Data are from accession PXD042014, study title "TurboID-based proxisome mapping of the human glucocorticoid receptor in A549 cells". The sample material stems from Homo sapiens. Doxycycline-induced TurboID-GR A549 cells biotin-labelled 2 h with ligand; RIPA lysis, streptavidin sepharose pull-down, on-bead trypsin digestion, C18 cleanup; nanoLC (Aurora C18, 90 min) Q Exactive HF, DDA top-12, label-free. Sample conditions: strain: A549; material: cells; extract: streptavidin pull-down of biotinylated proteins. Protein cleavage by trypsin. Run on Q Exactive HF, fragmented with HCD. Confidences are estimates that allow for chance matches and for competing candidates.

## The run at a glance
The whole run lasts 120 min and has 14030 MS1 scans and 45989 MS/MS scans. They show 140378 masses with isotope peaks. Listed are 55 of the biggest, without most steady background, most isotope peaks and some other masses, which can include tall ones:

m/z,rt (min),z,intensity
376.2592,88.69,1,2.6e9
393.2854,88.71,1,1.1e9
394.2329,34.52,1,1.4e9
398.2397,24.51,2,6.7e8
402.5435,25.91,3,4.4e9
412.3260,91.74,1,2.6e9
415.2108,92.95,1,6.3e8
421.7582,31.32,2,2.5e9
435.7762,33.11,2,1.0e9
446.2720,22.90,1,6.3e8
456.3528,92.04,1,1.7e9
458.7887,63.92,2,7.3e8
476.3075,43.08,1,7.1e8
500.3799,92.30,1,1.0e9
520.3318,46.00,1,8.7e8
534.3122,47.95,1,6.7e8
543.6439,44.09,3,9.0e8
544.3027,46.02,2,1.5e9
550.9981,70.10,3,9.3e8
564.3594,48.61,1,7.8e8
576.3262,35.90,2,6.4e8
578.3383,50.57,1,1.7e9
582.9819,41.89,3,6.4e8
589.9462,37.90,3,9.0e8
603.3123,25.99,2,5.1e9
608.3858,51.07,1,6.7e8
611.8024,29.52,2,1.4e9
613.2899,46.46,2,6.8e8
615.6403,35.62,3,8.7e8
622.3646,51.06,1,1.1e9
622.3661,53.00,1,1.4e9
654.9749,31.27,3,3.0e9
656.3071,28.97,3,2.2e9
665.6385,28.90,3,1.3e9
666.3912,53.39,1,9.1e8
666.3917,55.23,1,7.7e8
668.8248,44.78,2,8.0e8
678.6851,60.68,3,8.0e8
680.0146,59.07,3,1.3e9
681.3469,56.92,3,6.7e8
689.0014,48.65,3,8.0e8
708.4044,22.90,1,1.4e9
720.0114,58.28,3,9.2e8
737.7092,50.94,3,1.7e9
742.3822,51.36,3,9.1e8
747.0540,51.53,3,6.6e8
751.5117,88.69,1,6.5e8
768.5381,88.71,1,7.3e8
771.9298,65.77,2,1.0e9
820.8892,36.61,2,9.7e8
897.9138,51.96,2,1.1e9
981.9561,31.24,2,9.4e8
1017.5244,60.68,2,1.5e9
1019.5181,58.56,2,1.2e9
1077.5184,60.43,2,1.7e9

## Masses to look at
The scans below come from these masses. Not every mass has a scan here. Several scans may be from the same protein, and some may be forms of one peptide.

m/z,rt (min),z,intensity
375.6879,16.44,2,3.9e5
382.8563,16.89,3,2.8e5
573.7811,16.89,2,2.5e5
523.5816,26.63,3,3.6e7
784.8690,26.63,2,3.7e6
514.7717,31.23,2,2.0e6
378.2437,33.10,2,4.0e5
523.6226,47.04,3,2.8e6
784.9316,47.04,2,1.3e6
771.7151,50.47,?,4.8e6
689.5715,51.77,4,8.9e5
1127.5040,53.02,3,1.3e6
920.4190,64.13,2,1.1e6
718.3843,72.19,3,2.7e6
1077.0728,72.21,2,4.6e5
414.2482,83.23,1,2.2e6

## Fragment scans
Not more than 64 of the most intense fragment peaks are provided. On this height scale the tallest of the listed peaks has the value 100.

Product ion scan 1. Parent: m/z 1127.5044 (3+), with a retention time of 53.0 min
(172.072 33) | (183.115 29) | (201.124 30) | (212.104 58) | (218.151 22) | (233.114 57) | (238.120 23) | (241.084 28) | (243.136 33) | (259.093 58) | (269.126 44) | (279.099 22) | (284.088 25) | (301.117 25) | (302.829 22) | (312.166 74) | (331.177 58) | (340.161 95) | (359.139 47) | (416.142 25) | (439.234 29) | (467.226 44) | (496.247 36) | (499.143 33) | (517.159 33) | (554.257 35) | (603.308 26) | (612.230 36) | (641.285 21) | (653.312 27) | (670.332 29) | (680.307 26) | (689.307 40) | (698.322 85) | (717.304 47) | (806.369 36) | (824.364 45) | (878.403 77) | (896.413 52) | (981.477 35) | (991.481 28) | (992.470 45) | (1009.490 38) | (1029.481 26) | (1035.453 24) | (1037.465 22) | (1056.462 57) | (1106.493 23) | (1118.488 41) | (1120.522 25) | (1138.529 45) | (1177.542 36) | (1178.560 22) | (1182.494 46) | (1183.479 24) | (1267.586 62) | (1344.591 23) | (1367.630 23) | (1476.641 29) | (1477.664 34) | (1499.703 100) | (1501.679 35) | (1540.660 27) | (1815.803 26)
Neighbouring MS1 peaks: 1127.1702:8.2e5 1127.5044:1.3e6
Marked peaks: 218.15 [y2] | 603.31 [y5] | 1106.49 [y10] | 1344.59 [y12] | 1815.80 [y16] | 172.07 [b2] | 301.12 [b3] | 416.14 [b4] | 201.12 [y2-NH3] | 1178.56 [y21-H2O^2] | 284.09 [b3-NH3]
Proposed sequence: NGEDYICPNCTILQVQDETHSETADQQEAK with an M+1 precursor
Estimated confidence: 80%

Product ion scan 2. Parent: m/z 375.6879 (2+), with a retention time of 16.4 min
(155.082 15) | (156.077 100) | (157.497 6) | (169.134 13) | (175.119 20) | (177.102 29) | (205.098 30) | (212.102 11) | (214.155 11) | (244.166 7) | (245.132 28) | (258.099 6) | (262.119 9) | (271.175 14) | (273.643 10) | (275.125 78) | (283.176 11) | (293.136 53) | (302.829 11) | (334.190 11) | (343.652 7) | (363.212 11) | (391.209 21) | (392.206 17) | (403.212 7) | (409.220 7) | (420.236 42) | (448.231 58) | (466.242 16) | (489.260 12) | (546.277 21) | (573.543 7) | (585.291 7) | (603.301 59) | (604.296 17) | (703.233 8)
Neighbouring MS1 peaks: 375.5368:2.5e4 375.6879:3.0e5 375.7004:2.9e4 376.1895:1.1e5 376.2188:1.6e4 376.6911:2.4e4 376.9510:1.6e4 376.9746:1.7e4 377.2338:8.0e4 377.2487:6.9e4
Marked peaks: 156.08 [y1] | 293.14 [y2] | 392.21 [y3] | 489.26 [y4] | 245.13 [y4^2] | 546.28 [y5] | 273.64 [y5^2] | 603.30 [y6] | 205.10 [b2] | 262.12 [b3] | 275.13 [y2-H2O] | 177.10 [a2] | 155.08 [GP internal] | 212.10 [GGP internal] | 334.19 [PVH internal] | 391.21 [GPVH internal]
Proposed sequence: FGGPVHH
Estimated confidence: 99%

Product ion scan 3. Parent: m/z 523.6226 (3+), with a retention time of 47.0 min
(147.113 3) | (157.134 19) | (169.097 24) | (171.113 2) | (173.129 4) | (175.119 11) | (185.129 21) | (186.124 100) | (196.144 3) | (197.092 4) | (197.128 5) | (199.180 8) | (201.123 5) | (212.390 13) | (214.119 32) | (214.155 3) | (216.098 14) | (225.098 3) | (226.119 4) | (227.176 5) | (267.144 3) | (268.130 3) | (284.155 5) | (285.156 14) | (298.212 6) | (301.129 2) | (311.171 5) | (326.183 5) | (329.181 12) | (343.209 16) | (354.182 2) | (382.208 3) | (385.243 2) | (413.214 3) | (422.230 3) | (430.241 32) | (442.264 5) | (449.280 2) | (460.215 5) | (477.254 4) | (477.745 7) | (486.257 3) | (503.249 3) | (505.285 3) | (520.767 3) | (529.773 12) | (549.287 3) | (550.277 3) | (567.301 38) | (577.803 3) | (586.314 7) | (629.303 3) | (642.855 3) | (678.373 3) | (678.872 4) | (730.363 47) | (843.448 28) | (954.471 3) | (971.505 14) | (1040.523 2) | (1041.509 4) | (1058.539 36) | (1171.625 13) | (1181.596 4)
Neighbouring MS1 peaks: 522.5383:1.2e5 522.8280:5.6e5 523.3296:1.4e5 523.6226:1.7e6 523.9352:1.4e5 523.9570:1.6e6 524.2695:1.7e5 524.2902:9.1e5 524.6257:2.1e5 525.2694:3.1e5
Marked peaks: 175.12 [y1] | 343.21 [y3] | 430.24 [y4] | 567.30 [y5] | 284.16 [y5^2] | 730.36 [y6] | 843.45 [y7] | 422.23 [y7^2] | 971.51 [y8] | 486.26 [y8^2] | 1058.54 [y9] | 529.77 [y9^2] | 1171.63 [y10] | 586.31 [y10^2] | 642.86 [y11^2] | 678.37 [y12^2] | 214.12 [b2] | 285.16 [b3] | 326.18 [y3-NH3] | 413.21 [y4-NH3] | 549.29 [y5-H2O] | 550.28 [y5-NH3] | 954.47 [y8-NH3] | 477.25 [y8-H2O^2] | 477.75 [y8-NH3^2] | 1040.52 [y9-H2O] | 1041.51 [y9-NH3] | 520.77 [y9-H2O^2] | 577.80 [y10-NH3^2] | 197.09 [b2-NH3] | 267.14 [b3-H2O] | 268.13 [b3-NH3] | 186.12 [a2] | 157.13 [AL-CO internal] | 169.10 [PA internal] | 171.11 [VA internal] | 173.13 [LS-CO internal] | 185.13 [AL internal] | 199.18 [LL-CO internal] | 201.12 [LS internal] | 216.10 [SQ internal] | 225.10 [HS internal] | 227.18 [LL internal] | 298.21 [ALL internal] | 301.13 [YH internal] | 311.17 [LSQ-H2O internal] | 329.18 [LSQ internal] | 385.24 [ALLS internal] | 442.26 [LLSQ internal] | 678.87 [y12^2+i]
Proposed sequence: NVALLSQLYHSPAR
Estimated confidence: 99%

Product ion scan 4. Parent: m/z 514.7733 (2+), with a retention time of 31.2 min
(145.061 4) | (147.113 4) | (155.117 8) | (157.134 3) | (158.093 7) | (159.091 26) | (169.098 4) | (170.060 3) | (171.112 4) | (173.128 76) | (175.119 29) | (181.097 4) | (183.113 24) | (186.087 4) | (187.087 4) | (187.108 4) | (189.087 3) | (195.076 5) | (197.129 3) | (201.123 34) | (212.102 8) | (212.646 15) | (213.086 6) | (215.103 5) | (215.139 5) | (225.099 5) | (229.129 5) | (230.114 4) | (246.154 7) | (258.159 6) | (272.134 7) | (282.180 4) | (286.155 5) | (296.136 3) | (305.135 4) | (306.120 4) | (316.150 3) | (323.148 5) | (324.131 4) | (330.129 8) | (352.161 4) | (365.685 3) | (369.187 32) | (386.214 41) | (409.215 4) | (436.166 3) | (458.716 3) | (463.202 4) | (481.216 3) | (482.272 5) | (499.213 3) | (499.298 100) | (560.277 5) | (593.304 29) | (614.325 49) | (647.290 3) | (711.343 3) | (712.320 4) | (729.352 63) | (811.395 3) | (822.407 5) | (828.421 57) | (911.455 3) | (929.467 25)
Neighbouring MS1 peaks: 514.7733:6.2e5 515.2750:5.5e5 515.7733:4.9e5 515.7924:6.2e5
Marked peaks: 175.12 [y1] | 386.21 [y3] | 499.30 [y4] | 614.33 [y5] | 729.35 [y6] | 828.42 [y7] | 929.47 [y8] | 201.12 [b2] | 158.09 [y1-NH3] | 272.13 [y2-NH3] | 369.19 [y3-NH3] | 482.27 [y4-NH3] | 711.34 [y6-H2O] | 712.32 [y6-NH3] | 811.40 [y7-NH3] | 911.46 [y8-H2O] | 183.11 [b2-H2O] | 282.18 [b3-H2O] | 173.13 [a2] | 187.11 [VD-CO internal] | 212.10 [PN internal] | 215.10 [VD internal] | 316.15 [TVD internal] | 330.13 [VDD internal]
Proposed sequence: VTVDDLPNR
Estimated confidence: 99%

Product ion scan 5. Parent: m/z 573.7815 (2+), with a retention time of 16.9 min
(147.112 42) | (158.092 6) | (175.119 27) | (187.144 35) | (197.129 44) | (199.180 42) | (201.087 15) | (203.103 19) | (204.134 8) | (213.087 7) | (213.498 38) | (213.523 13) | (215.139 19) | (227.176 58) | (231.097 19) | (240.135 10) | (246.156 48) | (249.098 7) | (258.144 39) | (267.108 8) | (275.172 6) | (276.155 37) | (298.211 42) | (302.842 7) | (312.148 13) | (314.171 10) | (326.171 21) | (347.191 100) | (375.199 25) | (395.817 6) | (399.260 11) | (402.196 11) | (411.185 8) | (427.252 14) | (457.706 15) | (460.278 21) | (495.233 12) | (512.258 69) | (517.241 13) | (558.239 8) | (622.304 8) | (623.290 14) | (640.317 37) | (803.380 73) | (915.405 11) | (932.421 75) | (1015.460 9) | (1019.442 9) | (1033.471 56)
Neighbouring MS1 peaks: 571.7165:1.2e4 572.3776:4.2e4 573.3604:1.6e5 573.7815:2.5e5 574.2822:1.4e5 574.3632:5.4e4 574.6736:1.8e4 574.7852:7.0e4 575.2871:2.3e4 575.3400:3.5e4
Marked peaks: 175.12 [y1] | 246.16 [y2] | 375.20 [y3] | 512.26 [y4] | 640.32 [y5] | 803.38 [y6] | 402.20 [y6^2] | 932.42 [y7] | 1033.47 [y8] | 517.24 [y8^2] | 215.14 [b2] | 158.09 [y1-NH3] | 495.23 [y4-NH3] | 622.30 [y5-H2O] | 623.29 [y5-NH3] | 312.15 [y5-NH3^2] | 915.41 [y7-NH3] | 457.71 [y7-H2O^2] | 1015.46 [y8-H2O] | 197.13 [b2-H2O] | 326.17 [b3-H2O] | 187.14 [a2] | 201.09 [EA internal] | 203.10 [TE-CO internal] | 213.09 [TE-H2O internal] | 231.10 [TE internal] | 249.10 [HE-H2O internal] | 267.11 [HE internal]
Proposed sequence: ITEYQHEAR
Estimated confidence: 99%

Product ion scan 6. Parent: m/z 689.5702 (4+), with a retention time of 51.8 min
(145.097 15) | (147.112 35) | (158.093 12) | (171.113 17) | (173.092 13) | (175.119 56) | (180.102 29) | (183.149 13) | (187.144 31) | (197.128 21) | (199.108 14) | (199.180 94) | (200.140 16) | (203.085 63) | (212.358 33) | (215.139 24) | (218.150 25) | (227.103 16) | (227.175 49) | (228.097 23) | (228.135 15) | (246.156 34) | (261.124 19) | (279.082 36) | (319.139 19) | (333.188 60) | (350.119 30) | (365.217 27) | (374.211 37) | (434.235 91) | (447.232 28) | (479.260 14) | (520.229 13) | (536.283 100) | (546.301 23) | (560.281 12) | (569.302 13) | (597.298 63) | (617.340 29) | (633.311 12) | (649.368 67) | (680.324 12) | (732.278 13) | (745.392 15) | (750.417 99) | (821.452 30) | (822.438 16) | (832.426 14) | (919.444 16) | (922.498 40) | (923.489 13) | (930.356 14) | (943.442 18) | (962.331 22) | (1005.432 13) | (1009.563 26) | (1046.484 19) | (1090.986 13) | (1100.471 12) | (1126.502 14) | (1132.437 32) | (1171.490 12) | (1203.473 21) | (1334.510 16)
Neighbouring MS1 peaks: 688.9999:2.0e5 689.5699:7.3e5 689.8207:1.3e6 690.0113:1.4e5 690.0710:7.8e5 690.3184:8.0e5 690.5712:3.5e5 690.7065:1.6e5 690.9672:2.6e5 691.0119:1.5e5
Marked peaks: 147.11 [y1] | 218.15 [y2] | 365.22 [y3] | 479.26 [y4] | 536.28 [y5] | 649.37 [y6] | 750.42 [y7] | 821.45 [y8] | 922.50 [y9] | 227.18 [b2] | 374.21 [b3] | 200.14 [y2-H2O] | 199.18 [a2] | 319.14 [GNF internal]
Proposed sequence: LLM[Oxidation]M[Oxidation]AGIDDCYTSARGCTATLGNFAK
Estimated confidence: 90%

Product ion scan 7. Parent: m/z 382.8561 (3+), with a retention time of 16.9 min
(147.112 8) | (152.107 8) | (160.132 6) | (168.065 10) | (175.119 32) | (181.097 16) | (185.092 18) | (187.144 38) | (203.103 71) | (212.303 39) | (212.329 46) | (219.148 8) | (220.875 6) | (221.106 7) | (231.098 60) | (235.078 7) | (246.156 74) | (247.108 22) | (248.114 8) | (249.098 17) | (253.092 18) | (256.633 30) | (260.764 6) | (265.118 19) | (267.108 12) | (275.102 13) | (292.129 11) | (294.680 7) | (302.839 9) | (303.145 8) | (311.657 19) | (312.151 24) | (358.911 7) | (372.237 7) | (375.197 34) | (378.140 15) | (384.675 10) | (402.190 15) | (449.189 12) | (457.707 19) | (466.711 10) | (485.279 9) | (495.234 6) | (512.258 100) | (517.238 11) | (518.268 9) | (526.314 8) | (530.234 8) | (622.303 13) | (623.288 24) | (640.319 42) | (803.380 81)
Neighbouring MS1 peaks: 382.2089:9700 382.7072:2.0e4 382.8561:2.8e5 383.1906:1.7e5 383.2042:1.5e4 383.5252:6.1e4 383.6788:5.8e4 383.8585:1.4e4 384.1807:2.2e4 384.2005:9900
Same neutral mass as scan 5, in a different charge state and at about the same time. The peaks in common include that scan's y1, y2, y3, y4, y5, y6, y6^2 and y8^2.
Marked peaks: 175.12 [y1] | 246.16 [y2] | 375.20 [y3] | 512.26 [y4] | 256.63 [y4^2] | 640.32 [y5] | 803.38 [y6] | 402.19 [y6^2] | 466.71 [y7^2] | 517.24 [y8^2] | 495.23 [y4-NH3] | 622.30 [y5-H2O] | 623.29 [y5-NH3] | 311.66 [y5-H2O^2] | 312.15 [y5-NH3^2] | 457.71 [y7-H2O^2] | 187.14 [a2] | 203.10 [TE-CO internal] | 231.10 [TE internal] | 249.10 [HE-H2O internal] | 267.11 [HE internal] | 292.13 [YQ internal]
Proposed sequence: ITEYQHEAR
Estimated confidence: 99%

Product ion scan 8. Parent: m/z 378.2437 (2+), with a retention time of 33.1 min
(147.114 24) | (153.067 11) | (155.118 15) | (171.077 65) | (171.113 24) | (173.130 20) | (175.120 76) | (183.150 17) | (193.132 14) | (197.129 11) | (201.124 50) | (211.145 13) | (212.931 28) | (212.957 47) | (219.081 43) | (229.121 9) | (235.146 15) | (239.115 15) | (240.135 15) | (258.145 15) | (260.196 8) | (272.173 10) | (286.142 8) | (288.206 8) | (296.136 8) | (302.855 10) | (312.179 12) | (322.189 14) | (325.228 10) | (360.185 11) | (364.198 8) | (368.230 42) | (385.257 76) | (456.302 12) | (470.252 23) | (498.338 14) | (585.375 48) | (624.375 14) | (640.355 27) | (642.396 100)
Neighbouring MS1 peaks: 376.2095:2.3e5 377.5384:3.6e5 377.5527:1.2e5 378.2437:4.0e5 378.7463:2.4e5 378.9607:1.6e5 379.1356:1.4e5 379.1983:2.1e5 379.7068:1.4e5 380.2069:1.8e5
Marked peaks: 175.12 [y1] | 288.21 [y2] | 385.26 [y3] | 498.34 [y4] | 585.38 [y5] | 642.40 [y6] | 171.11 [b2] | 258.15 [b3] | 368.23 [y3-NH3] | 240.14 [b3-H2O] | 173.13 [SI-CO internal] | 183.15 [IP-CO internal] | 201.12 [SI internal] | 211.15 [IP internal]
Proposed sequence: LGSIPLR
Estimated confidence: 99%

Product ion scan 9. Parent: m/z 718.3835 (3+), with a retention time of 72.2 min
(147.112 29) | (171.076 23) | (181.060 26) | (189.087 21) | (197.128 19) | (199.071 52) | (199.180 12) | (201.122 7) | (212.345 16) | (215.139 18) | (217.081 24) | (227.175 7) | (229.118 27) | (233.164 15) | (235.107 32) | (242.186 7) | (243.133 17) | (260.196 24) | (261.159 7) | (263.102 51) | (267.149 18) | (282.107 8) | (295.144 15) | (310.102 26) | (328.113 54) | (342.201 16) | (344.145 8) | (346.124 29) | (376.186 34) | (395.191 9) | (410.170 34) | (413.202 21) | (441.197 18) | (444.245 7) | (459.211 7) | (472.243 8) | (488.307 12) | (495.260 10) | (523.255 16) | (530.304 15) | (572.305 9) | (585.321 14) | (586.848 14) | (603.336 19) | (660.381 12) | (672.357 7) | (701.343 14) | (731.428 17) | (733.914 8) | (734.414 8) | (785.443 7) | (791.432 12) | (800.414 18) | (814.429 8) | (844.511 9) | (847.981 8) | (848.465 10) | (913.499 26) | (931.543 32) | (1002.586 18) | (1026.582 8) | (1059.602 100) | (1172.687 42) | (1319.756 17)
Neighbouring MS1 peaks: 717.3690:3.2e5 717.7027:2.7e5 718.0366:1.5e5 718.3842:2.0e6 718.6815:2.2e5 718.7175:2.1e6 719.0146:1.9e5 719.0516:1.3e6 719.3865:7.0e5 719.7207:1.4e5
Marked peaks: 147.11 [y1] | 260.20 [y2] | 488.31 [y4] | 603.34 [y5] | 731.43 [y6] | 844.51 [y7] | 931.54 [y8] | 1002.59 [y9] | 1059.60 [y10] | 530.30 [y10^2] | 1172.69 [y11] | 586.85 [y11^2] | 1319.76 [y12] | 660.38 [y12^2] | 733.91 [y13^2] | 791.43 [y14^2] | 217.08 [b2] | 346.12 [b3] | 459.21 [b4] | 242.19 [y2-H2O] | 585.32 [y5-H2O] | 199.07 [b2-H2O] | 328.11 [b3-H2O] | 441.20 [b4-H2O] | 189.09 [a2] | 199.18 [II-CO internal] | 201.12 [SL internal] | 215.14 [EI-CO internal] | 227.18 [II internal] | 229.12 [ID internal] | 233.16 [FL-CO internal] | 235.11 [DF-CO internal] | 243.13 [EI internal] | 261.16 [FL internal] | 263.10 [DF internal] | 267.15 [FF-CO internal] | 295.14 [FF internal] | 342.20 [IID internal] | 344.15 [DEV internal] | 376.19 [IDF internal] | 410.17 [DFF internal] | 444.25 [SLKD internal] | 523.26 [IDFF internal] | 734.41 [y13^2+i]
Proposed sequence: ESEIIDFFLGASLKDEVLK
Estimated confidence: 99%

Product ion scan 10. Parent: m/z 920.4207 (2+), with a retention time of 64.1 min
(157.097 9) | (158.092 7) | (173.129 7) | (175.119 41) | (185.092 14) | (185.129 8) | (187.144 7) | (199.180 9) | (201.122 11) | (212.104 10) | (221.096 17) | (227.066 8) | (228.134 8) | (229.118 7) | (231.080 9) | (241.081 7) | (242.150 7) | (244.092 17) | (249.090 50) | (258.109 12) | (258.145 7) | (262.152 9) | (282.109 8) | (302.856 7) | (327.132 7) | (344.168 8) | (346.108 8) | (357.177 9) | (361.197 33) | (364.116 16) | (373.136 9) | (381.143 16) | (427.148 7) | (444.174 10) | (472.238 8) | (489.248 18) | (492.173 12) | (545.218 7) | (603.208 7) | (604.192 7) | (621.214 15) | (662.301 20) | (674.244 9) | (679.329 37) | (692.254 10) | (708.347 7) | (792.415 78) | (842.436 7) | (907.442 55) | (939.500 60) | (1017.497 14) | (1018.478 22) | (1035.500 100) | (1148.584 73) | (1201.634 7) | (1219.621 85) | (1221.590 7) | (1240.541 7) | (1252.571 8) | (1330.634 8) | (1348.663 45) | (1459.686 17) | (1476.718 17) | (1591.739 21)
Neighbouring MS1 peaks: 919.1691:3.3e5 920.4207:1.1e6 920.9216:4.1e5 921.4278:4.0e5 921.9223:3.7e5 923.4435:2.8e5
Marked peaks: 175.12 [y1] | 361.20 [y2] | 679.33 [y4] | 792.42 [y5] | 907.44 [y6] | 1035.50 [y7] | 1148.58 [y8] | 1219.62 [y9] | 1348.66 [y10] | 1476.72 [y11] | 1591.74 [y12] | 249.09 [b2] | 364.12 [b3] | 492.17 [b4] | 621.21 [b5] | 692.25 [b6] | 158.09 [y1-NH3] | 344.17 [y2-NH3] | 662.30 [y4-NH3] | 1017.50 [y7-H2O] | 1018.48 [y7-NH3] | 1459.69 [y11-NH3] | 185.09 [b2-CH4SO] | 231.08 [b2-H2O] | 346.11 [b3-H2O] | 603.21 [b5-H2O] | 604.19 [b5-NH3] | 674.24 [b6-H2O] | 221.10 [a2] | 185.13 [AI internal] | 201.12 [DL-CO internal] | 229.12 [DL internal] | 242.15 [IQ internal] | 244.09 [DQ internal] | 258.11 [QE internal] | 357.18 [IQD internal] | 373.14 [DQE internal] | 444.17 [DQEA internal]
Proposed sequence: M[Oxidation]TDQEAIQDLW[Trp->Kynurenin]QWR
Estimated confidence: 90%

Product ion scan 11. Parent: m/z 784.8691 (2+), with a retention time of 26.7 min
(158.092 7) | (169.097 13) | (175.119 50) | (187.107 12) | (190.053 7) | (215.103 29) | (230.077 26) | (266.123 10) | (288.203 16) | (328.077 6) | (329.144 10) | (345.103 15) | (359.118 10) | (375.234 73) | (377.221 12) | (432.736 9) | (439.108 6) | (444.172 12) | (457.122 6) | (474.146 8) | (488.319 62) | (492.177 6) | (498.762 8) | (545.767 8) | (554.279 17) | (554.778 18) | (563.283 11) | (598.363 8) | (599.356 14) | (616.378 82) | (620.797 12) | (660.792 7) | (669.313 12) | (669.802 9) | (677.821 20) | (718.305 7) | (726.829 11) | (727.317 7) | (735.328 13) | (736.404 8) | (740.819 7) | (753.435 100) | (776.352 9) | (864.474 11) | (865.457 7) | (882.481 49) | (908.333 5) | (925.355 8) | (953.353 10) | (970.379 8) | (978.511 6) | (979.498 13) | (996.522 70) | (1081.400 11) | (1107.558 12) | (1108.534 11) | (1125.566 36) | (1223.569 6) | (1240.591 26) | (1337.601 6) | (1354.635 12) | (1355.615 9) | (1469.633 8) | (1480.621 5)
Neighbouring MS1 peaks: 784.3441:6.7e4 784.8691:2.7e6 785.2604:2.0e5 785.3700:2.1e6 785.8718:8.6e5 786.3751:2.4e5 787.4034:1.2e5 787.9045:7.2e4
Marked peaks: 175.12 [y1] | 288.20 [y2] | 375.23 [y3] | 488.32 [y4] | 616.38 [y5] | 753.44 [y6] | 377.22 [y6^2] | 882.48 [y7] | 996.52 [y8] | 498.76 [y8^2] | 1125.57 [y9] | 563.28 [y9^2] | 1240.59 [y10] | 620.80 [y10^2] | 1354.64 [y11] | 677.82 [y11^2] | 735.33 [y12^2] | 215.10 [b2] | 329.14 [b3] | 444.17 [b4] | 953.35 [b8] | 158.09 [y1-NH3] | 598.36 [y5-H2O] | 599.36 [y5-NH3] | 736.40 [y6-NH3] | 864.47 [y7-H2O] | 865.46 [y7-NH3] | 432.74 [y7-H2O^2] | 978.51 [y8-H2O] | 979.50 [y8-NH3] | 1107.56 [y9-H2O] | 1108.53 [y9-NH3] | 554.28 [y9-H2O^2] | 554.78 [y9-NH3^2] | 1223.57 [y10-NH3] | 1337.60 [y11-NH3] | 669.31 [y11-NH3^2] | 187.11 [a2] | 776.35 [parent-NH3^2] | 230.08 [DN internal] | 266.12 [HQ internal] | 345.10 [DND internal] | 359.12 [NDE internal] | 474.15 [DNDE internal]
Proposed sequence: VDNDENEHQLSLR
Estimated confidence: 99%

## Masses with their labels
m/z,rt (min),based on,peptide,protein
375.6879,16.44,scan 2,FGGPVHH,ELAVL1
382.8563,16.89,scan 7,ITEYQHEAR,INTS13
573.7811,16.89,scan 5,ITEYQHEAR,INTS13
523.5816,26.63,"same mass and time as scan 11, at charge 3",VDNDENEHQLSLR,NPM1
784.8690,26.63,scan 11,VDNDENEHQLSLR,NPM1
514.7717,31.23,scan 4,VTVDDLPNR,DIDO1
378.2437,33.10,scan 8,LGSIPLR,RNF213
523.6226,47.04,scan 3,NVALLSQLYHSPAR,ELAVL1
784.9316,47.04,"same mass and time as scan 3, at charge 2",NVALLSQLYHSPAR,ELAVL1
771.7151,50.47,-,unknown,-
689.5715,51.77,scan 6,LLM[Oxidation]M[Oxidation]AGIDDCYTSARGCTATLGNFAK,RPS2
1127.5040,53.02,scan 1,NGEDYICPNCTILQVQDETHSETADQQEAK with an M+1 precursor (uncertain),"DIDO1, if the peptide is right"
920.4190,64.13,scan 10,M[Oxidation]TDQEAIQDLW[Trp->Kynurenin]QWR,NPM1
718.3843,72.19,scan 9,ESEIIDFFLGASLKDEVLK,RPS2
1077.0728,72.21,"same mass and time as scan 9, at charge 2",ESEIIDFFLGASLKDEVLK,RPS2
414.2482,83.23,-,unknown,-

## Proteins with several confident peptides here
- Scans 2 and 3: 2 peptides of ELAV-like protein 1 (ELAVL1, Q15717). These scans cover residues 192-205 and 207-213 of its 326 residues.
- Scans 6 and 9: 2 peptides of Small ribosomal subunit protein uS5 (RPS2, P15880). These scans cover residues 90-108 and 213-238 of its 293 residues.
- Scans 10 and 11: 2 peptides of Nucleophosmin (NPM1, P06748). These scans cover residues 33-45 and 278-291 of its 294 residues.